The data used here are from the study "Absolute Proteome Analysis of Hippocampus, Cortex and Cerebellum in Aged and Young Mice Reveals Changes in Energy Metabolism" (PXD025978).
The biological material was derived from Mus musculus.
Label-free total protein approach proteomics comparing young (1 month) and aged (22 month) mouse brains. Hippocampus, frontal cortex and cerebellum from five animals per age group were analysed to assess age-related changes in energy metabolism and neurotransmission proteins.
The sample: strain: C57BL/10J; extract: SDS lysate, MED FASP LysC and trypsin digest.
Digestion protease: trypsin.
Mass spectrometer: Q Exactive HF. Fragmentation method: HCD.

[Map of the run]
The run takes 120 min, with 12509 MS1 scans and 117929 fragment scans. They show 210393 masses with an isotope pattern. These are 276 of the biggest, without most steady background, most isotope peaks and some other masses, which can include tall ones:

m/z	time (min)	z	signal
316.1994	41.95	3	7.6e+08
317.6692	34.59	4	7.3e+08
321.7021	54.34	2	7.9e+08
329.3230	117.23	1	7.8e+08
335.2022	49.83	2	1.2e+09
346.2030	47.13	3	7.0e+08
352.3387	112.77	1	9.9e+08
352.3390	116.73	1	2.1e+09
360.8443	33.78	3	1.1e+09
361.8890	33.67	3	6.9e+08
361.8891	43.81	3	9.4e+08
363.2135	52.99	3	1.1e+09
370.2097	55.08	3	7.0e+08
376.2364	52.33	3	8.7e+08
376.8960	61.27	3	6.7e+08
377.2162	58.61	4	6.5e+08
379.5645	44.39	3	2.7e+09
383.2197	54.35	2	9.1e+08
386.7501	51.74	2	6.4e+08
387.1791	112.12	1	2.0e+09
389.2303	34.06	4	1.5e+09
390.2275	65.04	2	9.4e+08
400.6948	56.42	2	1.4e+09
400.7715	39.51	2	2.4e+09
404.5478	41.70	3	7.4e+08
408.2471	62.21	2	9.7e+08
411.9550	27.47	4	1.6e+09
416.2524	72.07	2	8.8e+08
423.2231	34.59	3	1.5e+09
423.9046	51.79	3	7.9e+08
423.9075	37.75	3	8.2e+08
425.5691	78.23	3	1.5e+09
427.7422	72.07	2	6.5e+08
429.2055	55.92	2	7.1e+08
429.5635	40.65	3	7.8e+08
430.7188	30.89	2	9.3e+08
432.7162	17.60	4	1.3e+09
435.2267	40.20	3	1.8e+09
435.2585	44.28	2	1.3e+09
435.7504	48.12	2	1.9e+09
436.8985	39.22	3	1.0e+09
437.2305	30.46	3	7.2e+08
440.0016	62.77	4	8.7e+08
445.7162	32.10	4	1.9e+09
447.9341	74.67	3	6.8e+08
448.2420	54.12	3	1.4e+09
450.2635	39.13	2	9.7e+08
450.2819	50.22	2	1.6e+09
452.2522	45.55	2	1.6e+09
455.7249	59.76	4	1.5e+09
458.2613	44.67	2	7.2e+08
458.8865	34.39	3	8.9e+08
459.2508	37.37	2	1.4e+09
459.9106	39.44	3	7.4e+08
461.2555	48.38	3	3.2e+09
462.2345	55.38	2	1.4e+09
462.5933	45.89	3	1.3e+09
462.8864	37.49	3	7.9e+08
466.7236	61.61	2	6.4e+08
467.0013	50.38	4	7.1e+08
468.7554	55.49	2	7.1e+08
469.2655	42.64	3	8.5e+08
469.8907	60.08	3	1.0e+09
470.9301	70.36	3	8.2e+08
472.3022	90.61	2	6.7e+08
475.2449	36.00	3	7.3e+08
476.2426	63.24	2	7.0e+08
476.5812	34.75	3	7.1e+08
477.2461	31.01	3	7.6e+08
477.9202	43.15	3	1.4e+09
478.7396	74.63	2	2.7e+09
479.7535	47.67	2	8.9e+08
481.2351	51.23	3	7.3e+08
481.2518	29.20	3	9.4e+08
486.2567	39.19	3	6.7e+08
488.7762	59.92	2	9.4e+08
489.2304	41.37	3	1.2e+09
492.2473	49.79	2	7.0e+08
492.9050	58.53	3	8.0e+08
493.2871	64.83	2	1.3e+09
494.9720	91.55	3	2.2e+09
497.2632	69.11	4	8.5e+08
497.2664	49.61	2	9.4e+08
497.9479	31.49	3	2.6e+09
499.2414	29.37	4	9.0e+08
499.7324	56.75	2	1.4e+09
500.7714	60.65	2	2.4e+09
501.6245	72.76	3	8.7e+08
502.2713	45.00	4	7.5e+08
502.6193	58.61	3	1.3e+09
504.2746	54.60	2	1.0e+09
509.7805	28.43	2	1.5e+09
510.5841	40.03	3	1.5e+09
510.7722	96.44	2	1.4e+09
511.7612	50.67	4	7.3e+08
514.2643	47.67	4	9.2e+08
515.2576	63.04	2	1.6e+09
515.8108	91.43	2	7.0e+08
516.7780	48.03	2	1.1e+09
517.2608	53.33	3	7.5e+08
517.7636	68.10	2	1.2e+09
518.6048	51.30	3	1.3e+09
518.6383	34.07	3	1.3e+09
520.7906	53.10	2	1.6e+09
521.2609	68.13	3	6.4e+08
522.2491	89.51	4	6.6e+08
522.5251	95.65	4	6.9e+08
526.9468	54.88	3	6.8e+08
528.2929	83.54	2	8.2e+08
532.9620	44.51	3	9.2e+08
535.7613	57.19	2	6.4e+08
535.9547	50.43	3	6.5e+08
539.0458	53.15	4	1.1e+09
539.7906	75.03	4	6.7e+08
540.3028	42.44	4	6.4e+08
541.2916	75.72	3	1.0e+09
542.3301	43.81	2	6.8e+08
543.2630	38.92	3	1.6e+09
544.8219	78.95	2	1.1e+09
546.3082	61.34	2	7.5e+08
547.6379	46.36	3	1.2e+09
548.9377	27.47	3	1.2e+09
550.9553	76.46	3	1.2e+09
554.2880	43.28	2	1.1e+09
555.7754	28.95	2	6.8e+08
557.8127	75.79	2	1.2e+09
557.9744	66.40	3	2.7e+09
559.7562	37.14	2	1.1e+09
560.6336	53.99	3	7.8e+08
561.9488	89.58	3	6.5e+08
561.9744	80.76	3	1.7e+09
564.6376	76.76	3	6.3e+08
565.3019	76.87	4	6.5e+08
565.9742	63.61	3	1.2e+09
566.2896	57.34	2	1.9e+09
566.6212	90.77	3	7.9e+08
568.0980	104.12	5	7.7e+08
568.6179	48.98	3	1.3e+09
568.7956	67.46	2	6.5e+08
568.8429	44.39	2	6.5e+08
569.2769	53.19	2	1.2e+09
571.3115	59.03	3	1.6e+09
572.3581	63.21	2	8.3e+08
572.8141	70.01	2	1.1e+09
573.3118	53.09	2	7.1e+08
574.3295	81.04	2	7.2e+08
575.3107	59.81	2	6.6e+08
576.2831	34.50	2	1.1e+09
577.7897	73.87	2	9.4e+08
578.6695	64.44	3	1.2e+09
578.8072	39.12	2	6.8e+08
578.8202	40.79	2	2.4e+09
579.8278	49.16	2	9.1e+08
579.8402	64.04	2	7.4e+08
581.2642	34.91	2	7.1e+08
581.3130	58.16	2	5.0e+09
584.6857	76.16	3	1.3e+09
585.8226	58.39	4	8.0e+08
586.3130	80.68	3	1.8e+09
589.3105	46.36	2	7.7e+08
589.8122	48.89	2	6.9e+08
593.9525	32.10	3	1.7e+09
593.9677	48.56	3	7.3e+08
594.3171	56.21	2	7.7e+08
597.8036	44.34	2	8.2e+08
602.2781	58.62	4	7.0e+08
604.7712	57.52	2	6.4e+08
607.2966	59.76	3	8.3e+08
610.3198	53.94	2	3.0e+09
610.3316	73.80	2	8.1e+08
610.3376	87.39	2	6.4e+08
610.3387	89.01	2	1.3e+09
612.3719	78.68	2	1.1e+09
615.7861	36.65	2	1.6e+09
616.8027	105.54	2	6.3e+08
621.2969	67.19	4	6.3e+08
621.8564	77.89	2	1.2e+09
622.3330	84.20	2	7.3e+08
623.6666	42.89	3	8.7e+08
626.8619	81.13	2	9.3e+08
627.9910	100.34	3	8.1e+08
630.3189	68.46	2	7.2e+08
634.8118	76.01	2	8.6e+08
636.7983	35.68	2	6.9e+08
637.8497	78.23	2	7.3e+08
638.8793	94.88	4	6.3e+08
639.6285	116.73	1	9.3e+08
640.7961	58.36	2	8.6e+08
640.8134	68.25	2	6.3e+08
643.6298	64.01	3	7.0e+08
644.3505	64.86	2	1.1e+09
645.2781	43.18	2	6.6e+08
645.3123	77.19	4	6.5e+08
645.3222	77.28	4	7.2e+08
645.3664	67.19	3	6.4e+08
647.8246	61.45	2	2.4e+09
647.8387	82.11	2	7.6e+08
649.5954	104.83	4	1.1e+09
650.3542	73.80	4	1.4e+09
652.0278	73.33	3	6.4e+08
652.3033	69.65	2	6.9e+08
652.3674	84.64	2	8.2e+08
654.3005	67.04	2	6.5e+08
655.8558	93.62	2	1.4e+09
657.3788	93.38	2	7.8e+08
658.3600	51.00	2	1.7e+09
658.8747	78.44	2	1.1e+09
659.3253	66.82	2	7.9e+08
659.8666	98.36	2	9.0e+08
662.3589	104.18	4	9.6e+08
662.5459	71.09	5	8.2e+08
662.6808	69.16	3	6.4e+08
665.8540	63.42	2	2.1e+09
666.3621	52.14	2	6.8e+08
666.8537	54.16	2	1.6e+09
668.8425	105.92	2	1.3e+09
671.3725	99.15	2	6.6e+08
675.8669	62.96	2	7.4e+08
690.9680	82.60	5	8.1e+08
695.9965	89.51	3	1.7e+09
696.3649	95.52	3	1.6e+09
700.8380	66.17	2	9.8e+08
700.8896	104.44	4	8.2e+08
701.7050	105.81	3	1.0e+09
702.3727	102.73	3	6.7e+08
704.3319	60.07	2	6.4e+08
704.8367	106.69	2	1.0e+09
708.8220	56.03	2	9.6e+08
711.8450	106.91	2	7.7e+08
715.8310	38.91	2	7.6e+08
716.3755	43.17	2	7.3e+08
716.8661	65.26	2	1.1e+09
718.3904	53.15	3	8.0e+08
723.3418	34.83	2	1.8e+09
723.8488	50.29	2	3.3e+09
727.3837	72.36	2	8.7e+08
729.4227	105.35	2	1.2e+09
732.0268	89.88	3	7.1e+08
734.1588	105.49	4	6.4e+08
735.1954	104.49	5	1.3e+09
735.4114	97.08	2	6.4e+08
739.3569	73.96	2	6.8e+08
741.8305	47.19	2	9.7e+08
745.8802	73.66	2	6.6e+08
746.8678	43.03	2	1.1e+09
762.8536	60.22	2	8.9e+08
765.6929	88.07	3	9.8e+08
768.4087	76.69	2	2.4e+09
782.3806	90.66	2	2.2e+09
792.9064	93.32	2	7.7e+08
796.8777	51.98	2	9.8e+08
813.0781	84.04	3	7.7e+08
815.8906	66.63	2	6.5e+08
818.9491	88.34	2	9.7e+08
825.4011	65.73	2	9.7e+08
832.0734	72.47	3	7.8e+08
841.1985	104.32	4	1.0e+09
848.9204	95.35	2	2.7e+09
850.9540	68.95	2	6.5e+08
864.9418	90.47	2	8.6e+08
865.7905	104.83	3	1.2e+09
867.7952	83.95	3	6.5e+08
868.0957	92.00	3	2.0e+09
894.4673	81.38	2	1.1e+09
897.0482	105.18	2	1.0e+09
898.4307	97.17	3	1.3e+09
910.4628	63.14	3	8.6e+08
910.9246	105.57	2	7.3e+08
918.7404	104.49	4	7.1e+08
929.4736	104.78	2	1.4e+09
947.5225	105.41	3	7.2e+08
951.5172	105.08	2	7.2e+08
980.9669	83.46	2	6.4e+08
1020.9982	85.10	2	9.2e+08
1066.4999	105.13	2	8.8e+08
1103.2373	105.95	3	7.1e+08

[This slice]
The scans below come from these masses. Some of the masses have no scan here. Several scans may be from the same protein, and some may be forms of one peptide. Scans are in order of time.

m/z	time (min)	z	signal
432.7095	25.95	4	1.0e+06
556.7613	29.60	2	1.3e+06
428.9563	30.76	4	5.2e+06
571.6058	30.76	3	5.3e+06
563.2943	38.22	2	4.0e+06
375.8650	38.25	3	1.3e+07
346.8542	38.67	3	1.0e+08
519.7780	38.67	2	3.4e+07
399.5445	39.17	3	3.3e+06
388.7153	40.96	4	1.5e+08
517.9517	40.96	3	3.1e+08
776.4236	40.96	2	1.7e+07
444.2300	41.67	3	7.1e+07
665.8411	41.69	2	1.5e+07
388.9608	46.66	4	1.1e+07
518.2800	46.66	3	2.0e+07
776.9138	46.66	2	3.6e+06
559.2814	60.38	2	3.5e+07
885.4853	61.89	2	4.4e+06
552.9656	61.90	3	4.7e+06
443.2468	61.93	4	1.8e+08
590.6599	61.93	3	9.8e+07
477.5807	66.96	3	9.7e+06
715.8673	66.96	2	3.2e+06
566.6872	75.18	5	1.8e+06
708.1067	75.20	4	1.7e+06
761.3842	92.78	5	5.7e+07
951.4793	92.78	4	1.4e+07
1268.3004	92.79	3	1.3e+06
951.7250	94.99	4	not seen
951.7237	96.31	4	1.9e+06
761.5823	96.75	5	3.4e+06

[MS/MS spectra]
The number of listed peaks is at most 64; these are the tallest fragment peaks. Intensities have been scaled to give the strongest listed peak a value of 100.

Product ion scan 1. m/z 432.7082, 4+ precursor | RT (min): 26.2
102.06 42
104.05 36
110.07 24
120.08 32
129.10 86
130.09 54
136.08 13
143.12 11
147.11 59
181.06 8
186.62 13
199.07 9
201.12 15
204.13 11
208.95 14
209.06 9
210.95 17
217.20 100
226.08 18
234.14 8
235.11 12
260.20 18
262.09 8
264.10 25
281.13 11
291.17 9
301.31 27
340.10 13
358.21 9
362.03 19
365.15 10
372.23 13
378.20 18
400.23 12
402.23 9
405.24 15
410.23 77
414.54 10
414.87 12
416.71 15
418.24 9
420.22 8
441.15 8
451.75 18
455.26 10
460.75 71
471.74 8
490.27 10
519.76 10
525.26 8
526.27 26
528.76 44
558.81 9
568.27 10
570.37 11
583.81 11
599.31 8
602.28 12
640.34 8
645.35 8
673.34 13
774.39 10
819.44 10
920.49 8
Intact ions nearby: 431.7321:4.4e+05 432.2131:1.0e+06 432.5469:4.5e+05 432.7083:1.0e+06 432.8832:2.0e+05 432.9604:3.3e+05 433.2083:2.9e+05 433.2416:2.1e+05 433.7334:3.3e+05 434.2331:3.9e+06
What each peak is: 102.06 [Imm-E]; 104.05 [Imm-M]; 120.08 [Imm-F]; 129.10 [y1-H2O]; 130.09 [y1-NH3]; 147.11 [y1]; 234.14 [y2]; 291.17 [y3]; 372.23 [a4]; 378.20 [y4]; 400.23 [b4]; 416.71 [p-CH4SO++++]; 471.74 [b9++]; 519.76 [b10-H2O++]; 525.26 [y5]; 528.76 [b10++]; 602.28 [b11++]
Possible sequences: {"SRGVEAARDNM(ox)FSGSK": "99%"}
Protein: Glucose-6-phosphate isomerase (Gpi, P06745)

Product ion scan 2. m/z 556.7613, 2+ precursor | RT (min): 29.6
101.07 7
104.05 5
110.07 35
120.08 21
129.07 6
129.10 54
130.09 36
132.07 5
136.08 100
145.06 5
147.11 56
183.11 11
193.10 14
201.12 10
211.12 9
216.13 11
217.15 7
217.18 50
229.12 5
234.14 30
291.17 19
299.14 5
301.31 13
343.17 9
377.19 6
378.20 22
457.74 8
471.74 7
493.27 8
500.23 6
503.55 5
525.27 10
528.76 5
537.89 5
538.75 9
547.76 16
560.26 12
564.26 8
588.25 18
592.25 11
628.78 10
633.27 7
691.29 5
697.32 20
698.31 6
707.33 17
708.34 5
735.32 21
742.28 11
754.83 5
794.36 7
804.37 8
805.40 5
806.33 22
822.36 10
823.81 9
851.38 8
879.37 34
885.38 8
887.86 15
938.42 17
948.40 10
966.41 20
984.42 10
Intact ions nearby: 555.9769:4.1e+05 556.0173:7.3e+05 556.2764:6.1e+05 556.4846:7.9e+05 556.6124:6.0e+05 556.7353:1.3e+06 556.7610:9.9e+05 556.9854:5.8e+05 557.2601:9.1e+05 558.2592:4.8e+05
Relative to scan 1, this peptide measures about 615.30 Da lighter. Recurring here: scan 1's y1, y2, y3, y4 and y5.
What each peak is: 104.05 [Imm-M]; 120.08 [Imm-F]; 129.10 [y1-H2O]; 130.09 [y1-NH3]; 147.11 [y1]; 211.12 [b2-NH3]; 216.13 [y2-H2O]; 234.14 [y2]; 291.17 [y3]; 343.17 [b3]; 378.20 [y4]; 525.27 [y5]; 547.76 [p-H2O++]; 560.26 [a5]; 588.25 [b5]; 707.33 [a6]; 735.32 [b6]; 794.36 [a7]; 822.36 [b7]; 851.38 [a8]; 879.37 [b8]; 885.38 [y8]; 938.42 [a9]; 948.40 [b9-H2O]; 966.41 [b9]
Possible sequences: {"ARDNMFSGSK": "99%"}
Protein: Glucose-6-phosphate isomerase (Gpi, P06745)

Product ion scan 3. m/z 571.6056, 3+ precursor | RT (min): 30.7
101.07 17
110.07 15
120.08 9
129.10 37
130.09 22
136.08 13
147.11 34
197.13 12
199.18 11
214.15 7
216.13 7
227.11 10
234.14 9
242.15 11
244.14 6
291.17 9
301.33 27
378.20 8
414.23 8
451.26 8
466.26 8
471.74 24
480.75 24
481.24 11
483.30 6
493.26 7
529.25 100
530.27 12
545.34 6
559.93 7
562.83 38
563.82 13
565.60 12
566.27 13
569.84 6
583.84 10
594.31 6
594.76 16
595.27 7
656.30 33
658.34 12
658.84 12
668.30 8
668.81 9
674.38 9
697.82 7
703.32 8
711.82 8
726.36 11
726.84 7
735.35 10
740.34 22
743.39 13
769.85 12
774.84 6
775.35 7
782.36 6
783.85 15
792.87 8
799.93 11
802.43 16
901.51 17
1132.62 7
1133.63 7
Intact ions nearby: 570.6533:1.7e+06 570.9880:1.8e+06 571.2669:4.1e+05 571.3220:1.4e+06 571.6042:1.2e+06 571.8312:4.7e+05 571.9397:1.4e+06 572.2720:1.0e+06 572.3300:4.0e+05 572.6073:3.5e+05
Relative to scan 1, the neutral mass is about 15.01 Da lighter. Recurring here: that scan's b9++, y1, y2, y3 and y4.
What each peak is: 120.08 [Imm-F]; 129.10 [y1-H2O]; 130.09 [y1-NH3]; 147.11 [y1]; 216.13 [y2-H2O]; 227.11 [b2-NH3]; 234.14 [y2]; 244.14 [b2]; 291.17 [y3]; 378.20 [y4]; 414.23 [b8++]; 471.74 [b9++]; 529.25 [b10++]; 565.60 [p-H2O+++]; 656.30 [y6]; 668.30 [b12++]; 668.81 [b12++ isotope]; 697.82 [y13-H2O++]; 703.32 [b13-NH3++]; 711.82 [b13++]; 735.35 [y14++]; 740.34 [b14++]; 774.84 [b15-H2O++]; 775.35 [b15-NH3++]; 783.85 [b15++]
Possible sequences: {"SRGVEAARDN(deam)MFSGSK": "99%"}
Protein: Glucose-6-phosphate isomerase (Gpi, P06745)

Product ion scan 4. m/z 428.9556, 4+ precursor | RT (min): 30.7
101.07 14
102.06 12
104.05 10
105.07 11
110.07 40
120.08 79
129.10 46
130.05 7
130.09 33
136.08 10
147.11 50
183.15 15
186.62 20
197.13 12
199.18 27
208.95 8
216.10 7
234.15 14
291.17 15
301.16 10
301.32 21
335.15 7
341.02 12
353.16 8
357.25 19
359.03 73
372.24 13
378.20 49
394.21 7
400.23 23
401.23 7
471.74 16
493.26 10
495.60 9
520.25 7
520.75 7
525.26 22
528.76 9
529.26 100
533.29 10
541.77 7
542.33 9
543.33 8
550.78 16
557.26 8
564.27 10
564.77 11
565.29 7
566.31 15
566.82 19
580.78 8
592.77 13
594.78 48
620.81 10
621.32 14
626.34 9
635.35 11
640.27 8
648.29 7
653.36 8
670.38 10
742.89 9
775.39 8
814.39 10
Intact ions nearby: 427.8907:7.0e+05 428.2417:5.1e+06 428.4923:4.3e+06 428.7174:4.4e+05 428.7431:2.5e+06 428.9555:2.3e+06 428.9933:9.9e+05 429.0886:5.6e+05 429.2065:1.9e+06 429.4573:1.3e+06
The same neutral mass as scan 3, at another charge and at about the same time. The peaks in common include scan 3's b9++, b10++, y1, y2, y3 and y4.
What each peak is: 102.06 [Imm-E]; 104.05 [Imm-M]; 120.08 [Imm-F]; 129.10 [y1-H2O]; 130.09 [y1-NH3]; 147.11 [y1]; 234.15 [y2]; 291.17 [y3]; 301.16 [b3]; 372.24 [a4]; 378.20 [y4]; 400.23 [b4]; 471.74 [b9++]; 520.25 [b10-H2O++]; 520.75 [b10-H2O++ isotope]; 525.26 [y5]; 529.26 [b10++]; 592.77 [y11++]; 594.78 [b11++]; 648.29 [y12-H2O++]
Possible sequences: {"SRGVEAARDN(deam)MFSGSK": "98%"}
Protein: Glucose-6-phosphate isomerase (Gpi, P06745)

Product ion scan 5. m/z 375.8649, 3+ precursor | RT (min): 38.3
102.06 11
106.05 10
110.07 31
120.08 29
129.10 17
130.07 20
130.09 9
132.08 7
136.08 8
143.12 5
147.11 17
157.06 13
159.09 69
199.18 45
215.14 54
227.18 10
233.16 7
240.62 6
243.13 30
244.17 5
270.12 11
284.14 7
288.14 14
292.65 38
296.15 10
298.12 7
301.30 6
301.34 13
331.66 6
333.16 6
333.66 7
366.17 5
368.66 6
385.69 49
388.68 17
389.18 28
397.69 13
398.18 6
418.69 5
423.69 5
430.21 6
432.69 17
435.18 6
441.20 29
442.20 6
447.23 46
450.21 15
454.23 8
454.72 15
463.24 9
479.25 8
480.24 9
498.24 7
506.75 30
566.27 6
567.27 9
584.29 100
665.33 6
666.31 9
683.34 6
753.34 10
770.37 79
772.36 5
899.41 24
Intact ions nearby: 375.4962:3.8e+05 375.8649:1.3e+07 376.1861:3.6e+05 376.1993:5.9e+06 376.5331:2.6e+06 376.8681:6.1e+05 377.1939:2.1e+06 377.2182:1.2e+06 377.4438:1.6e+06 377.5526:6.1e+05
What each peak is: 102.06 [Imm-E]; 106.05 [y1]; 110.07 [Imm-H]; 159.09 [Imm-W]; 199.18 [a2]; 215.14 [internal LE-CO]; 227.18 [b2]; 243.13 [internal LE]; 284.14 [y5-NH3++]; 292.65 [y5++]; 385.69 [y6++]; 430.21 [y4-NH3]; 441.20 [y7-H2O++]; 447.23 [y4]; 450.21 [y7++]; 479.25 [internal HRAN]; 498.24 [y8-NH3++]; 506.75 [y8++]; 566.27 [y5-H2O]; 567.27 [y5-NH3]; 584.29 [y5]; 753.34 [y6-NH3]; 770.37 [y6]; 899.41 [y7]
Possible sequences: {"LLEWHRANS": "99%"}
Protein: Glucose-6-phosphate isomerase (Gpi, P06745)

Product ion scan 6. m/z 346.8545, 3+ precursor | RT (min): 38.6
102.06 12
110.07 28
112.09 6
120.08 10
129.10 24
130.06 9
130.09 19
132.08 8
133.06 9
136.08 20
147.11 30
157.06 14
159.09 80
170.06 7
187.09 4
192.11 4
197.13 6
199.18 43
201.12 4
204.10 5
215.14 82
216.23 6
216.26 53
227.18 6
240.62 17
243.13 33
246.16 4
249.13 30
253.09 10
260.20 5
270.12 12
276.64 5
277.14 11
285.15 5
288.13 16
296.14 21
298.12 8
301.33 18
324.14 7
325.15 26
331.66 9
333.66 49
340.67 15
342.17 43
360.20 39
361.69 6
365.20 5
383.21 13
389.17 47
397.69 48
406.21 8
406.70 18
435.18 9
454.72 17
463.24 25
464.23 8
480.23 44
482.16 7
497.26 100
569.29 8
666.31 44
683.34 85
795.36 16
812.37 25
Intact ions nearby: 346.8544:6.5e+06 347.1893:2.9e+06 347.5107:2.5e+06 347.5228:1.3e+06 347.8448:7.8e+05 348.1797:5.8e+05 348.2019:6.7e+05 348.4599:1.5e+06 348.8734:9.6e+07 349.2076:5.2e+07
Relative to scan 5, the neutral mass is about 87.03 Da lighter. Shared peaks include that scan's b2. Shifted by that mass, divided by the ion's charge: scan 5's y4 to 360.20 (y3 here), y5 to 497.26 (y4 here), y5++ to 249.13 (y4++ here), y6 to 683.34 (y5 here), y6++ to 342.17 (y5++ here).
What each peak is: 102.06 [Imm-E]; 110.07 [Imm-H]; 112.09 [Imm-R-NH3]; 133.06 [y1]; 159.09 [Imm-W]; 199.18 [a2]; 204.10 [y2]; 215.14 [internal LE-CO]; 227.18 [b2]; 240.62 [y4-NH3++]; 243.13 [internal LE]; 249.13 [y4++]; 324.14 [internal WH]; 333.66 [y5-NH3++]; 342.17 [y5++]; 360.20 [y3]; 365.20 [internal HRA]; 397.69 [y6-H2O++]; 406.70 [y6++]; 454.72 [y7-NH3++]; 463.24 [y7++]; 480.23 [y4-NH3]; 497.26 [y4]; 666.31 [y5-NH3]; 683.34 [y5]; 795.36 [y6-NH3]; 812.37 [y6]
Possible sequences: {"LLEWHRAN": "99%"}
Protein: Glucose-6-phosphate isomerase (Gpi, P06745)

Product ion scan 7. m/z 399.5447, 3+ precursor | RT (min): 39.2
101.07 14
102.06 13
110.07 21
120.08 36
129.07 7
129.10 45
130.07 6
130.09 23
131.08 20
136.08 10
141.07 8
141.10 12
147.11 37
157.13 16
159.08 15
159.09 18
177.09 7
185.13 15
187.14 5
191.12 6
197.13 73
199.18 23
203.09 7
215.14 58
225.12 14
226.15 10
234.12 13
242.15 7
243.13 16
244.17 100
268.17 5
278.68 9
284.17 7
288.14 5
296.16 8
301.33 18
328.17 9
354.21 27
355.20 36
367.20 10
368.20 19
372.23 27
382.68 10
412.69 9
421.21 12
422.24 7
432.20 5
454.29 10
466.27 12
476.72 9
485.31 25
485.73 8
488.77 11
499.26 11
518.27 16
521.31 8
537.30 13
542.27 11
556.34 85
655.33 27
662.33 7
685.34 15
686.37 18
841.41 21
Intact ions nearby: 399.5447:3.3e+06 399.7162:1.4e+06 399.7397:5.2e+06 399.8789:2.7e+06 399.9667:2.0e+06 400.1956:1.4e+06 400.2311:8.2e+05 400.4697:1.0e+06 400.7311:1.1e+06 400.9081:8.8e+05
Against scan 5, this peptide measures about 71.04 Da heavier. Moved by the same mass, divided by the ion's charge: that scan's y1 to 177.09 (y2 here), y4 to 518.27 (y5 here), y5 to 655.33 (y6 here), y5++ to 328.17 (y6++ here), y6 to 841.41 (y7 here).
What each peak is: 102.06 [Imm-E]; 110.07 [Imm-H]; 159.08 [y2-H2O]; 159.09 [Imm-W]; 177.09 [y2]; 199.18 [a2]; 328.17 [y6++]; 412.69 [y7-NH3++]; 421.21 [y7++]; 476.72 [y8-H2O++]; 485.73 [y8++]; 518.27 [y5]; 542.27 [y9++]; 655.33 [y6]; 841.41 [y7]
Possible sequences: {"LLEWHRANSA": "99%"}
Protein: Glucose-6-phosphate isomerase (Gpi, P06745)

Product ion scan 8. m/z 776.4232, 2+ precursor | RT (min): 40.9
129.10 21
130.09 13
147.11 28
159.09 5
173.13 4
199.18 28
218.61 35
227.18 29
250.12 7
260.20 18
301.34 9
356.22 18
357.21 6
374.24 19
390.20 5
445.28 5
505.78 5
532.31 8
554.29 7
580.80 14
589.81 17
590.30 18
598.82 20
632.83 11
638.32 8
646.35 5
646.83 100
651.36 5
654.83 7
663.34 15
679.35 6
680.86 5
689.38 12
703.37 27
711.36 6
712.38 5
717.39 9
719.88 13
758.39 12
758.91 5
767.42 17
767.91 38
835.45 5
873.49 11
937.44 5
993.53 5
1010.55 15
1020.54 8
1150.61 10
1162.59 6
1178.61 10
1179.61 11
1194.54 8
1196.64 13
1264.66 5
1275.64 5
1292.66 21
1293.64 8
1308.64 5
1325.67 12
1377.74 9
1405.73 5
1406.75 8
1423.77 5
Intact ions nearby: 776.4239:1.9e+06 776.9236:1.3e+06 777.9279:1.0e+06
Relative to scan 7, the neutral mass is about 355.22 Da heavier. Moved by the same mass, divided by the ion's charge: scan 7's y2 to 532.31 (y5 here), y5 to 873.49 (y8 here), y6 to 1010.55 (y9 here), y6++ to 505.78 (y9++ here), y7 to 1196.64 (y10 here).
What each peak is: 129.10 [y1-H2O]; 130.09 [y1-NH3]; 147.11 [y1]; 159.09 [Imm-W]; 199.18 [a2]; 227.18 [b2]; 260.20 [y2]; 356.22 [b3]; 357.21 [y3-NH3]; 374.24 [y3]; 445.28 [y4]; 505.78 [y9++]; 532.31 [y5]; 554.29 [b9++]; 580.80 [b10-H2O++]; 589.81 [b10++]; 590.30 [y10-NH3++]; 598.82 [y10++]; 646.35 [y6]; 646.83 [b11++]; 651.36 [a5]; 654.83 [y11-NH3++]; 663.34 [y11++]; 679.35 [b5]; 703.37 [b12++]; 711.36 [y12-NH3++]; 717.39 [y7]; 719.88 [y12++]; 767.42 [p-H2O++]; 767.91 [p-NH3++]; 835.45 [b6]; 873.49 [y8]; 993.53 [y9-NH3]; 1010.55 [y9]; 1020.54 [b8]; 1150.61 [a10]; 1178.61 [b10]; 1179.61 [y10-NH3]; 1196.64 [y10]; 1264.66 [a11]; 1275.64 [b11-NH3]; 1292.66 [b11]; 1308.64 [y11-NH3]; 1325.67 [y11]; 1377.74 [a12]; 1405.73 [b12]; 1406.75 [b12 isotope]
Possible sequences: {"LLEWHRANSANLK": "99%"}
Protein: Glucose-6-phosphate isomerase (Gpi, P06745)

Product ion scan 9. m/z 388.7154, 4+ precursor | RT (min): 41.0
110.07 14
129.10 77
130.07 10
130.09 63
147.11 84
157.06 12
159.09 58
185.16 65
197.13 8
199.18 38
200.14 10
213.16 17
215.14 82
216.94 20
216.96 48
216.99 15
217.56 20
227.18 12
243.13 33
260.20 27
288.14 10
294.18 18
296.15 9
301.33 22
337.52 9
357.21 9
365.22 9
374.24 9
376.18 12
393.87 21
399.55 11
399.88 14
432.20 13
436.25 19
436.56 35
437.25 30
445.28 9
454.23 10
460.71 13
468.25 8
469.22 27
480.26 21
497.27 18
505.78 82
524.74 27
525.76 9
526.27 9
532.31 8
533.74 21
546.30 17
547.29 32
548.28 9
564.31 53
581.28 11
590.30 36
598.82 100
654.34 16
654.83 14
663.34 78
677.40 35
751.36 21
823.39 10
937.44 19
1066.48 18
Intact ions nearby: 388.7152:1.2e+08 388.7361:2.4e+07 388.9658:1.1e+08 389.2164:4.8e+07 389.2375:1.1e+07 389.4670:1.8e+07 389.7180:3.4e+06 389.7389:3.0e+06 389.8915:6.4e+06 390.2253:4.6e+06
The same neutral mass as scan 8, in a different charge state and at about the same time. The peaks in common include scan 8's y1, y2, y3, y4, y5, y9++, y10++ and y11++.
What each peak is: 110.07 [Imm-H]; 129.10 [y1-H2O]; 130.09 [y1-NH3]; 147.11 [y1]; 159.09 [Imm-W]; 199.18 [a2]; 215.14 [internal LE-CO]; 227.18 [b2]; 243.13 [internal LE]; 260.20 [y2]; 337.52 [y9+++]; 357.21 [y3-NH3]; 374.24 [y3]; 399.55 [y10+++]; 399.88 [y10+++ isotope]; 437.25 [y8++]; 445.28 [y4]; 480.26 [y12+++]; 497.27 [y9-NH3++]; 505.78 [y9++]; 532.31 [y5]; 598.82 [y10++]; 654.34 [y11-H2O++]; 654.83 [y11-NH3++]; 663.34 [y11++]
Possible sequences: {"LLEWHRANSANLK": "99%"}
Protein: Glucose-6-phosphate isomerase (Gpi, P06745)

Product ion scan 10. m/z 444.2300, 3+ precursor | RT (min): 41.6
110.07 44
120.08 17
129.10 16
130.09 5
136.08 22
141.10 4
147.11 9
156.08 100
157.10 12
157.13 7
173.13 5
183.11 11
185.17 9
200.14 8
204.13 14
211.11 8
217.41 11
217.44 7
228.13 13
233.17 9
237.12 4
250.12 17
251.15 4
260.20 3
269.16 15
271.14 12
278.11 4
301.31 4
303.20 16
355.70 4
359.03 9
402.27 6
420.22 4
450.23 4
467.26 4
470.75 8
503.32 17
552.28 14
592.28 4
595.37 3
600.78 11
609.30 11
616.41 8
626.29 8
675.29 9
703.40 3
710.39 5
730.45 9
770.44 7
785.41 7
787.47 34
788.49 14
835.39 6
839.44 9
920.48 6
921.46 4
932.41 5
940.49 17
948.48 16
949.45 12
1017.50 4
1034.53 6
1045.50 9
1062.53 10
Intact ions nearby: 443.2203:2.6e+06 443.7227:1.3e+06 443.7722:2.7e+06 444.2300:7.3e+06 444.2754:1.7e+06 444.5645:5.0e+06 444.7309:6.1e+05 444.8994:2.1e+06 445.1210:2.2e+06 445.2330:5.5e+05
What each peak is: 110.07 [Imm-H]; 136.08 [Imm-Y]; 156.08 [y1]; 200.14 [a2]; 211.11 [b2-NH3]; 228.13 [b2]; 250.12 [internal NY-CO]; 251.15 [y2-H2O]; 269.16 [y2]; 278.11 [internal NY]; 355.70 [y6++]; 420.22 [y7++]; 470.75 [y8++]; 552.28 [y9++]; 595.37 [y5]; 600.78 [y10-NH3++]; 609.30 [y10++]; 710.39 [y6]; 839.44 [y7]; 940.49 [y8]; 1034.53 [a9]; 1045.50 [b9-NH3]; 1062.53 [b9]
Possible sequences: {"INYTEDRAVLH": "99%"}
Protein: Glucose-6-phosphate isomerase (Gpi, P06745) (or a close relative)

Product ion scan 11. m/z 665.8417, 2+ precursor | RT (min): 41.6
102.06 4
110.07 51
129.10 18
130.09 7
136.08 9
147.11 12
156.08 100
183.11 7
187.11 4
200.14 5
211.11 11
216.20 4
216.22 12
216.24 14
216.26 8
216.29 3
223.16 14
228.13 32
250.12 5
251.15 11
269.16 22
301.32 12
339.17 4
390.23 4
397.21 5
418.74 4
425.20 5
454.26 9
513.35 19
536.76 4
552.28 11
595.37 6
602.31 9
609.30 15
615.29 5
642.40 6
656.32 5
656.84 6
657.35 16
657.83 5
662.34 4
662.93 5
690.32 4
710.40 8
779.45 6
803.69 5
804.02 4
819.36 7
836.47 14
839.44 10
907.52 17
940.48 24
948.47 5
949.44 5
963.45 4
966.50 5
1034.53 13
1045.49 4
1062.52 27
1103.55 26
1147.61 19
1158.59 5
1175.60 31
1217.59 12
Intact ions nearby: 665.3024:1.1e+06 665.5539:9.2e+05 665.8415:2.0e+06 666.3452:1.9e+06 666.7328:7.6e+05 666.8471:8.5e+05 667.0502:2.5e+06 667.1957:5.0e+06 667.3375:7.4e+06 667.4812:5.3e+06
The same neutral mass as scan 10, at another charge and at about the same time. Recurring here: that scan's y1, y2, y5, y6, y7, y8, y9++ and y10++.
What each peak is: 102.06 [Imm-E]; 110.07 [Imm-H]; 136.08 [Imm-Y]; 156.08 [y1]; 200.14 [a2]; 211.11 [b2-NH3]; 228.13 [b2]; 251.15 [y2-H2O]; 269.16 [y2]; 552.28 [y9++]; 595.37 [y5]; 609.30 [y10++]; 656.84 [p-H2O++]; 710.40 [y6]; 839.44 [y7]; 940.48 [y8]; 963.45 [b8]; 1034.53 [a9]; 1045.49 [b9-NH3]; 1062.52 [b9]; 1103.55 [y9]; 1147.61 [a10]; 1175.60 [b10]; 1217.59 [y10]
Possible sequences: {"INYTEDRAVLH": "99%"}
Protein: Glucose-6-phosphate isomerase (Gpi, P06745) (or a close relative)

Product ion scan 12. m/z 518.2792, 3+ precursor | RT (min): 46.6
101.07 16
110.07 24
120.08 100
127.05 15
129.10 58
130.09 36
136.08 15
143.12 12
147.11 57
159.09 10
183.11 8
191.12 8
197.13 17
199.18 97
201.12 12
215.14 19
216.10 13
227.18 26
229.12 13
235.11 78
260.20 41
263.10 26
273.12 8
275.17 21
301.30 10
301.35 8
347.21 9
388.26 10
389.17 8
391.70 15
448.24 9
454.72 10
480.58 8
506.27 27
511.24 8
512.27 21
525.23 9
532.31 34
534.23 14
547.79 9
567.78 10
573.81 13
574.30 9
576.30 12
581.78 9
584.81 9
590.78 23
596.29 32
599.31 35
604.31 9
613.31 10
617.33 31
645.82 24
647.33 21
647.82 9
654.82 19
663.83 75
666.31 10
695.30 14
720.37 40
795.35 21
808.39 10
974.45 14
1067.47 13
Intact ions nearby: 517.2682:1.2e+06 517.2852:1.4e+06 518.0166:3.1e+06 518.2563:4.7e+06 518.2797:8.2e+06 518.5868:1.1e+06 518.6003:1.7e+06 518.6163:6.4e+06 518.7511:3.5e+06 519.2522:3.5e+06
Against scan 9, the neutral mass is about 0.98 Da heavier. The peaks in common include that scan's b2, y1, y2 and y5. Shifted by that mass, divided by the ion's charge: scan 9's y9++ to 506.27, y10++ to 599.31, y11++ to 663.83, y12+++ to 480.58.
What each peak is: 110.07 [Imm-H]; 129.10 [y1-H2O]; 130.09 [y1-NH3]; 147.11 [y1]; 159.09 [Imm-W]; 199.18 [a2]; 227.18 [b2]; 260.20 [y2]; 273.12 [internal SAN]; 480.58 [y12+++]; 506.27 [y9++]; 512.27 [p-H2O+++]; 532.31 [y5]; 599.31 [y10++]; 654.82 [y11-H2O++]; 663.83 [y11++]; 720.37 [y12++]
Possible sequences: {"LLEWHRAN(deam)SANLK": "85%", "LLEWHRANSAN(deam)LK": "5%"}
These differ only in where the modification sits.
Protein: Glucose-6-phosphate isomerase (Gpi, P06745)

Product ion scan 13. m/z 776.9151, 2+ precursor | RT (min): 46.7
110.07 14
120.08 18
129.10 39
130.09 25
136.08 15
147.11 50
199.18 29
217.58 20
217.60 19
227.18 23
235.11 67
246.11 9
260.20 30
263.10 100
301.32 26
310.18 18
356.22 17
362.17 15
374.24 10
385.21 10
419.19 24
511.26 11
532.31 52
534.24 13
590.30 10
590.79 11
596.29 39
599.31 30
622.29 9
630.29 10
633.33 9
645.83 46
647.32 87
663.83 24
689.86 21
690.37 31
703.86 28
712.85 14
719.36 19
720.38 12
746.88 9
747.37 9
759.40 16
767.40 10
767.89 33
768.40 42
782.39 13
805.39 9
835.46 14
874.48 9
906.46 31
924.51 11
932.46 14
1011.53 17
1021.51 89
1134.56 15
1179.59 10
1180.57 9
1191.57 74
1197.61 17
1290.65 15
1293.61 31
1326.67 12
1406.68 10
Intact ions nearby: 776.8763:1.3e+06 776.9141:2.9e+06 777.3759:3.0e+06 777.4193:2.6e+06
The same neutral mass as scan 12, in a different charge state and at about the same time. The peaks in common include that scan's b2, y1, y2, y5, y10++, y11++ and y12++.
What each peak is: 110.07 [Imm-H]; 129.10 [y1-H2O]; 130.09 [y1-NH3]; 147.11 [y1]; 199.18 [a2]; 227.18 [b2]; 260.20 [y2]; 356.22 [b3]; 374.24 [y3]; 532.31 [y5]; 590.30 [b10++]; 590.79 [y10-NH3++]; 599.31 [y10++]; 647.32 [b11++]; 663.83 [y11++]; 703.86 [b12++]; 720.38 [y12++]; 768.40 [p-NH3++]; 835.46 [b6]; 874.48 [y8]; 1011.53 [y9]; 1179.59 [b10]; 1197.61 [y10]; 1326.67 [y11]
Possible sequences: {"LLEWHRAN(deam)SANLK": "99%"}
Protein: Glucose-6-phosphate isomerase (Gpi, P06745)

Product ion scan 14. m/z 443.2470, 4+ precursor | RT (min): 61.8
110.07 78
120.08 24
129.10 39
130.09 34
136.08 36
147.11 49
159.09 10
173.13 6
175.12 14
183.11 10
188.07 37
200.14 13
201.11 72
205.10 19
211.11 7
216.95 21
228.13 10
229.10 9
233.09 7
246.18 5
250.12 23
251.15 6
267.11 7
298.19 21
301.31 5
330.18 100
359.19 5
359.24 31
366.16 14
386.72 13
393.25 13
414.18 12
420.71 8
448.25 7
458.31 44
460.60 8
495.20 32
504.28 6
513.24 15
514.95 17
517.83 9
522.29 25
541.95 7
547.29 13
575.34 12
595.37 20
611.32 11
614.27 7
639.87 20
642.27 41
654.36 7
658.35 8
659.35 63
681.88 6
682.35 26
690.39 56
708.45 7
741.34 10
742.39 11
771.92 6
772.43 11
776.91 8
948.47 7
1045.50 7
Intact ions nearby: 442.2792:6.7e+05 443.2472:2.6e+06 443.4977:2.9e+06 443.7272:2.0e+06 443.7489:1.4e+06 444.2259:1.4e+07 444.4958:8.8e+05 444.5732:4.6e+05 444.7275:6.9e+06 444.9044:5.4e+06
Compared with scan 11, the neutral mass is about 439.29 Da heavier. Recurring here: that scan's b2. Shifted by that mass, divided by the ion's charge: scan 11's y1 to 595.37 (y5 here), y2 to 708.45 (y6 here), y9++ to 771.92 (y13++ here).
What each peak is: 110.07 [Imm-H]; 136.08 [Imm-Y]; 175.12 [y1]; 200.14 [a2]; 211.11 [b2-NH3]; 228.13 [b2]; 298.19 [y5++]; 359.24 [y3]; 458.31 [y4]; 460.60 [y12+++]; 514.95 [y13+++]; 517.83 [y9++]; 575.34 [y10++]; 595.37 [y5]; 639.87 [y11++]; 690.39 [y12++]; 708.45 [y6]; 771.92 [y13++]; 772.43 [y13++ isotope]; 1045.50 [b9-NH3]
Possible sequences: {"INYTEDRAVLHVALR": "99%"}
Protein: Glucose-6-phosphate isomerase (Gpi, P06745) (or a close relative)

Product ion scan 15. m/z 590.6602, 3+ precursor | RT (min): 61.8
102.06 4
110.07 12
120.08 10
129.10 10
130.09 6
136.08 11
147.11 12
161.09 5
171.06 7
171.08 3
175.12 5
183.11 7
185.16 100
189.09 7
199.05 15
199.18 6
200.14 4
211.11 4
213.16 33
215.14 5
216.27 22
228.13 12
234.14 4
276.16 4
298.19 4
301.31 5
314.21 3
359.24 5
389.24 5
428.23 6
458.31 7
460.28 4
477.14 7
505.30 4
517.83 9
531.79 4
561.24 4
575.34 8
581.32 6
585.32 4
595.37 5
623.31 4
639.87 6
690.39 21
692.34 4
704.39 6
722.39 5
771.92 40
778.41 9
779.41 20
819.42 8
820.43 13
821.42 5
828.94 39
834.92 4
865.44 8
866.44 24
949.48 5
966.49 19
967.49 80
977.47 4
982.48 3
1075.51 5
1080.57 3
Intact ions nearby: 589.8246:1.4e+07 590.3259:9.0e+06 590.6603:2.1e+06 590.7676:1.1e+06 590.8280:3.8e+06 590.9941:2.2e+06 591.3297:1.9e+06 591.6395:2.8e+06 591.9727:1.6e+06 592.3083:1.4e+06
The same neutral mass as scan 14, at another charge and at about the same time. The peaks in common include that scan's y3, y4, y5, y5++, y9++, y11++, y12++ and y13++.
What each peak is: 102.06 [Imm-E]; 110.07 [Imm-H]; 136.08 [Imm-Y]; 175.12 [y1]; 200.14 [a2]; 211.11 [b2-NH3]; 228.13 [b2]; 298.19 [y5++]; 359.24 [y3]; 458.31 [y4]; 517.83 [y9++]; 595.37 [y5]; 639.87 [y11++]; 690.39 [y12++]; 771.92 [y13++]; 820.43 [y14-NH3++]; 828.94 [y14++]
Possible sequences: {"INYTEDRAVLHVALR": "99%"}
Protein: Glucose-6-phosphate isomerase (Gpi, P06745) (or a close relative)

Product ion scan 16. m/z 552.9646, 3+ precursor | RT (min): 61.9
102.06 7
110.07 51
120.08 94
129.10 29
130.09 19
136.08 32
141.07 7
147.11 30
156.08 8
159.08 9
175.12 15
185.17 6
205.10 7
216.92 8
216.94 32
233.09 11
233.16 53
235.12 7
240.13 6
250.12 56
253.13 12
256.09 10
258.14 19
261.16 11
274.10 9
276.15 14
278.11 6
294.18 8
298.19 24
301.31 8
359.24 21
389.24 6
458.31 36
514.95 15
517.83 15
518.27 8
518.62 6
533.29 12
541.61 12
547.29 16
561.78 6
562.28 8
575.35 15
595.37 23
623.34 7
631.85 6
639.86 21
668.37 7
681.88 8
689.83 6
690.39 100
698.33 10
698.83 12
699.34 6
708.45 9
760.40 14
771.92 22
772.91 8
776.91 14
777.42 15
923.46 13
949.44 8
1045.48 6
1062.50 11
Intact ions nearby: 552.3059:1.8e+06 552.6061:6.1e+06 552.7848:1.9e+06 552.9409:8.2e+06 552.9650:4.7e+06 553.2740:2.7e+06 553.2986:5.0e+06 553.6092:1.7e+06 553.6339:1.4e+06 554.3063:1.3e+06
Relative to scan 15, this peptide measures about 113.09 Da lighter. The two peak together, so the shorter may have broken off the longer in the ion source. The peaks in common include scan 15's y3, y4, y5, y5++, y9++, y11++, y12++ and y13++.
What each peak is: 102.06 [Imm-E]; 110.07 [Imm-H]; 136.08 [Imm-Y]; 175.12 [y1]; 250.12 [a2]; 278.11 [b2]; 298.19 [y5++]; 359.24 [y3]; 458.31 [y4]; 514.95 [y13+++]; 517.83 [y9++]; 547.29 [p-NH3+++]; 575.35 [y10++]; 595.37 [y5]; 639.86 [y11++]; 681.88 [y12-NH3++]; 690.39 [y12++]; 708.45 [y6]; 771.92 [y13++]; 949.44 [b8]; 1045.48 [b9-NH3]
Possible sequences: {"NYTEDRAVLHVALR": "99%"}
Protein: Glucose-6-phosphate isomerase (Gpi, P06745) (or a close relative)

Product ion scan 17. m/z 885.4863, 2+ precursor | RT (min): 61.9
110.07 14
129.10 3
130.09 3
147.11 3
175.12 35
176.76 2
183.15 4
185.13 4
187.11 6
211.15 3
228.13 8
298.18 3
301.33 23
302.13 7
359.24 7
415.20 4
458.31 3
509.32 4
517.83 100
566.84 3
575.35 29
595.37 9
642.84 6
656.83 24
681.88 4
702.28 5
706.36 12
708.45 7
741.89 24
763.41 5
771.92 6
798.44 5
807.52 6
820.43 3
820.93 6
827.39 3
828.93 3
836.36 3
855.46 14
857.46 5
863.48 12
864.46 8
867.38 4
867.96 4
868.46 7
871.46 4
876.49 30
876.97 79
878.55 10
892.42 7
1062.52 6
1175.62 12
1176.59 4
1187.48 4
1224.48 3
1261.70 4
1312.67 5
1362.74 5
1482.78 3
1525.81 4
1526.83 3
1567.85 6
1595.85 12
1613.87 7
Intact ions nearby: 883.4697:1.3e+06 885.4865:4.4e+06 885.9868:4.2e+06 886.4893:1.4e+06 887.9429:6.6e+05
Same neutral mass as scan 15, in a different charge state and at about the same time. The peaks in common include that scan's b2, y1, y3, y4, y5, y9++, y13++ and y14++.
What each peak is: 110.07 [Imm-H]; 175.12 [y1]; 185.13 [internal AL]; 228.13 [b2]; 359.24 [y3]; 458.31 [y4]; 509.32 [y9-NH3++]; 517.83 [y9++]; 566.84 [y10-NH3++]; 575.35 [y10++]; 595.37 [y5]; 656.83 [b11++]; 681.88 [y12-NH3++]; 706.36 [b12++]; 708.45 [y6]; 741.89 [b13++]; 763.41 [y13-NH3++]; 771.92 [y13++]; 798.44 [b14++]; 807.52 [y7]; 820.43 [y14-NH3++]; 820.93 [y14-NH3++ isotope]; 828.93 [y14++]; 876.49 [p-H2O++]; 876.97 [p-NH3++]; 878.55 [y8]; 892.42 [b7]; 1062.52 [b9]; 1175.62 [b10]; 1261.70 [y11-NH3]; 1312.67 [b11]; 1362.74 [y12-NH3]; 1482.78 [b13]; 1525.81 [y13-NH3]; 1567.85 [a14]; 1595.85 [b14]
Possible sequences: {"INYTEDRAVLHVALR": "99%"}
Protein: Glucose-6-phosphate isomerase (Gpi, P06745) (or a close relative)

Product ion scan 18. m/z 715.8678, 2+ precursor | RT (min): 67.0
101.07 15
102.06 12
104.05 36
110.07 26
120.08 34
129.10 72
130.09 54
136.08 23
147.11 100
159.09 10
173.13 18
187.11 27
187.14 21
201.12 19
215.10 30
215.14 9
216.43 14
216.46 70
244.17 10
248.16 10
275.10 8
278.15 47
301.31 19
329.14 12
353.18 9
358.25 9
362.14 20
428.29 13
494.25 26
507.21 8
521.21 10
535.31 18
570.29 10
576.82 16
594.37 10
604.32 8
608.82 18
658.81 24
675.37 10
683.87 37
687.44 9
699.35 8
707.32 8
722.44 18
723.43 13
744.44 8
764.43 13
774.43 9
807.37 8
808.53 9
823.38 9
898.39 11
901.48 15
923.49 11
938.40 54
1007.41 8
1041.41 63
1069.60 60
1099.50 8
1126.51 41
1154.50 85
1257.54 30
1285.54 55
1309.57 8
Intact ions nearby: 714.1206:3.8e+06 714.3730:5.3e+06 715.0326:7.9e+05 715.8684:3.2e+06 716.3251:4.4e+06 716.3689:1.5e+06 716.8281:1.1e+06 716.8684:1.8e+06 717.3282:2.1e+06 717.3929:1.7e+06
What each peak is: 102.06 [Imm-E]; 104.05 [Imm-M]; 129.10 [y1-H2O]; 130.09 [y1-NH3]; 147.11 [y1]; 187.11 [a2]; 215.10 [b2]; 362.14 [b3]; 535.31 [y9++]; 576.82 [y10-CH4SO++]; 608.82 [y10++]; 683.87 [p-CH4SO++]; 744.44 [y6]; 1069.60 [y9]
Possible sequences: {"DVM(ox)PEVNRVLDK": "90%"}
Protein: Glucose-6-phosphate isomerase (Gpi, P06745)
Probably co-isolated: DVYRGMTDCLMK (2+), giving 278.15 [y2]; 494.25 [y4]; 823.38 [b7]; 898.39 [y8]; 938.40 [b8]; 1041.41 [b9]; 1154.50 [b10]; 1285.54 [b11]

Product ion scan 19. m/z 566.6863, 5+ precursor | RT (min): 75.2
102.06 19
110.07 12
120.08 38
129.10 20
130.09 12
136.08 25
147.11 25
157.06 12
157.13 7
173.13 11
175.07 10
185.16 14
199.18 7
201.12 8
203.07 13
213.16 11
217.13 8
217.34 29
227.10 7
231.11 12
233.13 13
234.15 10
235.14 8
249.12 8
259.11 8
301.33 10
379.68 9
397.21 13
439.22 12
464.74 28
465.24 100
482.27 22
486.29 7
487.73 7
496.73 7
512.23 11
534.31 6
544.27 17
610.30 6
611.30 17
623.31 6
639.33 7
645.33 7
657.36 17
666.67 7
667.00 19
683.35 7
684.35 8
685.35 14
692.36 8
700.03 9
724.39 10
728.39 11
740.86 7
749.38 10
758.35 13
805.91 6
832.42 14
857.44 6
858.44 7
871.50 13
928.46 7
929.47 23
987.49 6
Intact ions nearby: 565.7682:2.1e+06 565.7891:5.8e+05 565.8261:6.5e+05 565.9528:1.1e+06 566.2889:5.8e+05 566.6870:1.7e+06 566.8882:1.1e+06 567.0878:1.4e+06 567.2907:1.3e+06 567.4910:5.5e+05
What each peak is: 102.06 [Imm-E]; 110.07 [Imm-H]; 120.08 [Imm-F]; 129.10 [y1-H2O]; 130.09 [y1-NH3]; 136.08 [Imm-Y]; 147.11 [y1]; 227.10 [b2]; 234.15 [y2]; 379.68 [b6++]; 397.21 [y3]; 487.73 [b8-H2O++]; 496.73 [b8++]; 512.23 [y4]; 544.27 [b9-H2O++]; 610.30 [b10++]; 611.30 [y5]; 683.35 [y12-H2O++]; 692.36 [y12++]; 724.39 [y6]; 740.86 [y13-NH3++]; 749.38 [y13++]; 758.35 [b6]; 805.91 [y14++]; 928.46 [b16++]
Possible sequences: {"PERFNNFSLNLNTNHGHILVDYSK": "99%"}
Protein: Glucose-6-phosphate isomerase (Gpi, P06745)

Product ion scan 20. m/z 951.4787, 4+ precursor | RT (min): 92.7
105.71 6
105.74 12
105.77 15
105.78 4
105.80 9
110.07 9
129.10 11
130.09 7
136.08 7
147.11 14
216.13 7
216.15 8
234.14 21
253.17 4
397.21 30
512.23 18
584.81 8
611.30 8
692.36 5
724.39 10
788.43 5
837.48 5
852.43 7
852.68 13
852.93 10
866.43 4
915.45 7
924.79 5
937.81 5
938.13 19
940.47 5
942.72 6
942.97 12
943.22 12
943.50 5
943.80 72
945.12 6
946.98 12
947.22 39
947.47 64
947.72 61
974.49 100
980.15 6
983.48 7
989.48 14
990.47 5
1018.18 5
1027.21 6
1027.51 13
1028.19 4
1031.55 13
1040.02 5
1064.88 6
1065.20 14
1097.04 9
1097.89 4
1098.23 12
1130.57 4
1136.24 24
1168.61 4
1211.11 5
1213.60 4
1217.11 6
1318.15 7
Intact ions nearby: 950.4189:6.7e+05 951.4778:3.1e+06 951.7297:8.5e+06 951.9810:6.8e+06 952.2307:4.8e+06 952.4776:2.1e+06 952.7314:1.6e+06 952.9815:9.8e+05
Compared with scan 19, the neutral mass is about 973.49 Da heavier. Recurring here: scan 19's y1, y2, y3, y4, y5, y6 and y12++. Moved by the same mass, divided by the ion's charge: scan 19's b6++ to 866.43 (b14++ here), b8++ to 983.48 (b16++ here), b10++ to 1097.04 (b18++ here).
What each peak is: 110.07 [Imm-H]; 129.10 [y1-H2O]; 130.09 [y1-NH3]; 136.08 [Imm-Y]; 147.11 [y1]; 234.14 [y2]; 253.17 [b2-NH3]; 397.21 [y3]; 512.23 [y4]; 584.81 [y10++]; 611.30 [y5]; 692.36 [y12++]; 724.39 [y6]; 788.43 [b6]; 837.48 [y7]; 866.43 [b14++]; 924.79 [b23+++]; 943.80 [b24+++]; 946.98 [p-H2O++++]; 947.22 [p-NH3++++]; 947.47 [p-NH3++++ isotope]; 947.72 [p-NH3++++ 2nd isotope]; 974.49 [b8]; 983.48 [b16++]; 989.48 [b25+++]; 1031.55 [y9]; 1040.02 [b17++]; 1064.88 [b27+++]; 1097.04 [b18++]; 1097.89 [b28+++]; 1098.23 [b28+++ isotope]; 1136.24 [b29+++]; 1168.61 [y10]; 1318.15 [b22++]
Possible sequences: {"LRELFEADPERFNNFSLNLNTNHGHILVDYSK": "99%"}
Protein: Glucose-6-phosphate isomerase (Gpi, P06745)

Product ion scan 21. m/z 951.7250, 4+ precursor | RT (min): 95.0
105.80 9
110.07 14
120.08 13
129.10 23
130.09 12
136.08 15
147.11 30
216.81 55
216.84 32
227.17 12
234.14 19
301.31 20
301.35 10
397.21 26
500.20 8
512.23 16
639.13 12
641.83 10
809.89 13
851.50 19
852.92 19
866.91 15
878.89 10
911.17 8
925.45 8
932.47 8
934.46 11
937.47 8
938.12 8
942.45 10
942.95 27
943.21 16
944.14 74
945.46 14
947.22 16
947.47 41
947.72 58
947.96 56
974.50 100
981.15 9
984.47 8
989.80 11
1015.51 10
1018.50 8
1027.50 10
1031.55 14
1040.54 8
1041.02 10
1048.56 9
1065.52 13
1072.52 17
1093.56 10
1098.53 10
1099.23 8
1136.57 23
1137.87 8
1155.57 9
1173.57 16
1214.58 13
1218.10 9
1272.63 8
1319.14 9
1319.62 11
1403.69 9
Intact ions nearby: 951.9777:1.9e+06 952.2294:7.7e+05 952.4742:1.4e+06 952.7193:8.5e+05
Compared with scan 20, the neutral mass is about 0.99 Da heavier. The peaks in common include scan 20's b8, y1, y2, y3, y4 and y9. Moved by the same mass, divided by the ion's charge: that scan's b14++ to 866.91, b24+++ to 944.14, b25+++ to 989.80, b29+++ to 1136.57.
What each peak is: 110.07 [Imm-H]; 120.08 [Imm-F]; 129.10 [y1-H2O]; 130.09 [y1-NH3]; 136.08 [Imm-Y]; 147.11 [y1]; 227.17 [internal IL]; 234.14 [y2]; 397.21 [y3]; 512.23 [y4]; 641.83 [y11++]; 809.89 [b13++]; 866.91 [b14++]; 944.14 [b24+++]; 947.22 [p-H2O++++]; 947.47 [p-NH3++++]; 947.72 [p-NH3++++ isotope]; 947.96 [p-NH3++++ 2nd isotope]; 974.50 [b8]; 989.80 [b25+++]; 1027.50 [b26+++]; 1031.55 [y9]; 1093.56 [y19++]; 1136.57 [b29+++]
Possible sequences: {"LRELFEADPERFN(deam)NFSLNLNTNHGHILVDYSK": "80%", "something unlisted": "20%"}
Protein: Glucose-6-phosphate isomerase (Gpi, P06745), if the peptide is right

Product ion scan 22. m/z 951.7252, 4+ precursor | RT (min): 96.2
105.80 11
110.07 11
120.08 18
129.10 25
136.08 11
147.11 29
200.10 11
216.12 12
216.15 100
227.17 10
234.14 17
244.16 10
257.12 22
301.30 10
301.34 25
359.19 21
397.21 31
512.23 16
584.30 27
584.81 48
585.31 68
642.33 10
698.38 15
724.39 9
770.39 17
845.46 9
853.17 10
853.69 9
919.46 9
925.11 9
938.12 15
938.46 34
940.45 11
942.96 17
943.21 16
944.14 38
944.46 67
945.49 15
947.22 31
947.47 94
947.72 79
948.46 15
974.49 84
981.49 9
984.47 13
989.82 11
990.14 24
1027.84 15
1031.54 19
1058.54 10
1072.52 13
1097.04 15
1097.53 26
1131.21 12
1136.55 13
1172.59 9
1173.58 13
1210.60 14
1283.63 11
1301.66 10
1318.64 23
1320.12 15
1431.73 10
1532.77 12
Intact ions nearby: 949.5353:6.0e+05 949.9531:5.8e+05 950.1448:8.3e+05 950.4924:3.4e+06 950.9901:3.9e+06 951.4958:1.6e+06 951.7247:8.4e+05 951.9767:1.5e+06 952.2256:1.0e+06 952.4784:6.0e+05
Against scan 20, this peptide measures about 0.99 Da heavier. Shared peaks include scan 20's b8, b18++, y1, y2, y3, y4, y6 and y10++. Shifted by that mass, divided by the ion's charge: that scan's b22++ to 1318.64, b23+++ to 925.11, b25+++ to 989.82, b29+++ to 1136.55.
What each peak is: 110.07 [Imm-H]; 120.08 [Imm-F]; 129.10 [y1-H2O]; 136.08 [Imm-Y]; 147.11 [y1]; 234.14 [y2]; 397.21 [y3]; 512.23 [y4]; 584.81 [y10++]; 585.31 [y10++ isotope]; 642.33 [y11++]; 724.39 [y6]; 925.11 [b23+++]; 944.14 [y24+++]; 947.22 [p-H2O++++]; 947.47 [p-NH3++++]; 947.72 [p-NH3++++ isotope]; 974.49 [b8]; 989.82 [b25+++]; 990.14 [b25+++ isotope]; 1097.04 [b18++]; 1097.53 [b18++ isotope]; 1136.55 [b29+++]; 1210.60 [b20++]; 1283.63 [y11]; 1318.64 [b22++]
Possible sequences: {"LRELFEADPERFNNFSLNLNTN(deam)HGHILVDYSK": "55%", "LRELFEADPERFN(deam)NFSLNLNTNHGHILVDYSK": "15%", "LRELFEADPERFNN(deam)FSLNLNTNHGHILVDYSK": "15%", "something unlisted": "15%"}
These differ only in where the modification sits.
Protein: Glucose-6-phosphate isomerase (Gpi, P06745)

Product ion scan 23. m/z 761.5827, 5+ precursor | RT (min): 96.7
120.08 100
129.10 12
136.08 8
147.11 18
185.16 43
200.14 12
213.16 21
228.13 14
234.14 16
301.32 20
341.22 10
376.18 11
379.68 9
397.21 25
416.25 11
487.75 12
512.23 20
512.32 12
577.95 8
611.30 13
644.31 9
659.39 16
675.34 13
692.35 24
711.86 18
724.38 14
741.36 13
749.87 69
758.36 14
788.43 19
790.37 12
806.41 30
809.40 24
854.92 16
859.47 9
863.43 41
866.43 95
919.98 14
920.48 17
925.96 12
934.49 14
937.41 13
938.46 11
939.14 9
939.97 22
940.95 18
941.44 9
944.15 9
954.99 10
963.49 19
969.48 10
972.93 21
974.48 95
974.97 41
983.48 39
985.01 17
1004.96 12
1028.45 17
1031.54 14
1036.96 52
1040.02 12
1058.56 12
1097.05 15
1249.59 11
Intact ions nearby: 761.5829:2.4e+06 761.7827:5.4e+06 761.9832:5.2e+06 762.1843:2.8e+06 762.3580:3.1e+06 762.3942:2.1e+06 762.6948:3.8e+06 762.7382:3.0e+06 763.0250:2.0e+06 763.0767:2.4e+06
Relative to scan 20, the neutral mass is about 0.99 Da heavier. Recurring here: that scan's y1, y2, y3, y4, y5, y6, y9 and y12++.
What each peak is: 120.08 [Imm-F]; 129.10 [y1-H2O]; 136.08 [Imm-Y]; 147.11 [y1]; 185.16 [internal LV-CO]; 200.14 [internal LN-CO]; 213.16 [internal LV]; 228.13 [internal LN]; 234.14 [y2]; 341.22 [internal LNL]; 397.21 [y3]; 487.75 [b8++]; 512.23 [y4]; 512.32 [b4]; 577.95 [b14+++]; 611.30 [y5]; 659.39 [b5]; 692.35 [y12++]; 724.38 [y6]; 741.36 [y13-NH3++]; 749.87 [y13++]; 758.36 [internal PERFNN]; 788.43 [b6]; 806.41 [y14++]; 809.40 [b13++]; 854.92 [y15-NH3++]; 859.47 [b7]; 863.43 [y15++]; 866.43 [b14++]; 919.98 [y16++]; 920.48 [y16++ isotope]; 939.97 [b15++]; 944.15 [y24+++]; 954.99 [y17-NH3++]; 963.49 [y17++]; 974.48 [b8]; 974.97 [b16-NH3++]; 983.48 [b16++]; 1031.54 [y9]; 1040.02 [b17++]; 1097.05 [b18++]
Possible sequences: {"LRELFEADPERFNNFSLNLN(deam)TNHGHILVDYSK": "85%", "LRELFEADPERFNNFSLNLNTN(deam)HGHILVDYSK": "15%"}
These differ only in where the modification sits.
Protein: Glucose-6-phosphate isomerase (Gpi, P06745)

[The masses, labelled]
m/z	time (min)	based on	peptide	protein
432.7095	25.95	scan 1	SRGVEAARDNM(ox)FSGSK	Gpi
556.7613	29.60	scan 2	ARDNMFSGSK	Gpi
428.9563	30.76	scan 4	SRGVEAARDN(deam)MFSGSK	Gpi
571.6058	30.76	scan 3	SRGVEAARDN(deam)MFSGSK	Gpi
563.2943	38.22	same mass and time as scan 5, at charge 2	LLEWHRANS	Gpi
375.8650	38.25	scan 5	LLEWHRANS	Gpi
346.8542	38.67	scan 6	LLEWHRAN	Gpi
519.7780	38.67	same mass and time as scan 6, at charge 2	LLEWHRAN	Gpi
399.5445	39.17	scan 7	LLEWHRANSA	Gpi
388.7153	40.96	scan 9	LLEWHRANSANLK	Gpi
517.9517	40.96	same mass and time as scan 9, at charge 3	LLEWHRANSANLK	Gpi
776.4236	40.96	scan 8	LLEWHRANSANLK	Gpi
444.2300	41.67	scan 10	INYTEDRAVLH	Gpi (or a close relative)
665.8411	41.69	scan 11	INYTEDRAVLH	Gpi (or a close relative)
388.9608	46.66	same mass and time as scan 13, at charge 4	LLEWHRAN(deam)SANLK	Gpi
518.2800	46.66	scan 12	LLEWHRAN(deam)SANLK (site uncertain)	Gpi
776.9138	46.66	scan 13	LLEWHRAN(deam)SANLK	Gpi
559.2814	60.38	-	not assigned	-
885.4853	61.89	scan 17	INYTEDRAVLHVALR	Gpi (or a close relative)
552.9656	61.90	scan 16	NYTEDRAVLHVALR	Gpi (or a close relative)
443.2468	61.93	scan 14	INYTEDRAVLHVALR	Gpi (or a close relative)
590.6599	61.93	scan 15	INYTEDRAVLHVALR	Gpi (or a close relative)
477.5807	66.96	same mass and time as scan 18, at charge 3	DVM(ox)PEVNRVLDK	Gpi
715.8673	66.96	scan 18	DVM(ox)PEVNRVLDK	Gpi
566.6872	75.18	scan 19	PERFNNFSLNLNTNHGHILVDYSK	Gpi
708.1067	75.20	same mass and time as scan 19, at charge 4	PERFNNFSLNLNTNHGHILVDYSK	Gpi
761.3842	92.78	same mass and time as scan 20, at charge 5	LRELFEADPERFNNFSLNLNTNHGHILVDYSK	Gpi
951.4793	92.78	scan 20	LRELFEADPERFNNFSLNLNTNHGHILVDYSK	Gpi
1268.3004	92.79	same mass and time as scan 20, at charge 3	LRELFEADPERFNNFSLNLNTNHGHILVDYSK	Gpi
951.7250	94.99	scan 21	LRELFEADPERFN(deam)NFSLNLNTNHGHILVDYSK (uncertain)	Gpi, if the peptide is right
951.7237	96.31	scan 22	LRELFEADPERFNNFSLNLNTN(deam)HGHILVDYSK (site uncertain)	Gpi
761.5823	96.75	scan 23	LRELFEADPERFNNFSLNLN(deam)TNHGHILVDYSK (site uncertain)	Gpi

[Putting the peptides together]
- Scans 1, 2, 3, 4, 5, 6, 7, 8, 9, 10, 11, 12, 13, 14, 15, 16, 17, 18, 19, 20, 22 and 23: 12 peptides of Glucose-6-phosphate isomerase (Gpi, P06745). These scans cover residues 13-57, 74-104 and 117-128 of its 558 residues. 3 of the peptides could also come from a close relative. Scan 21 may belong here too.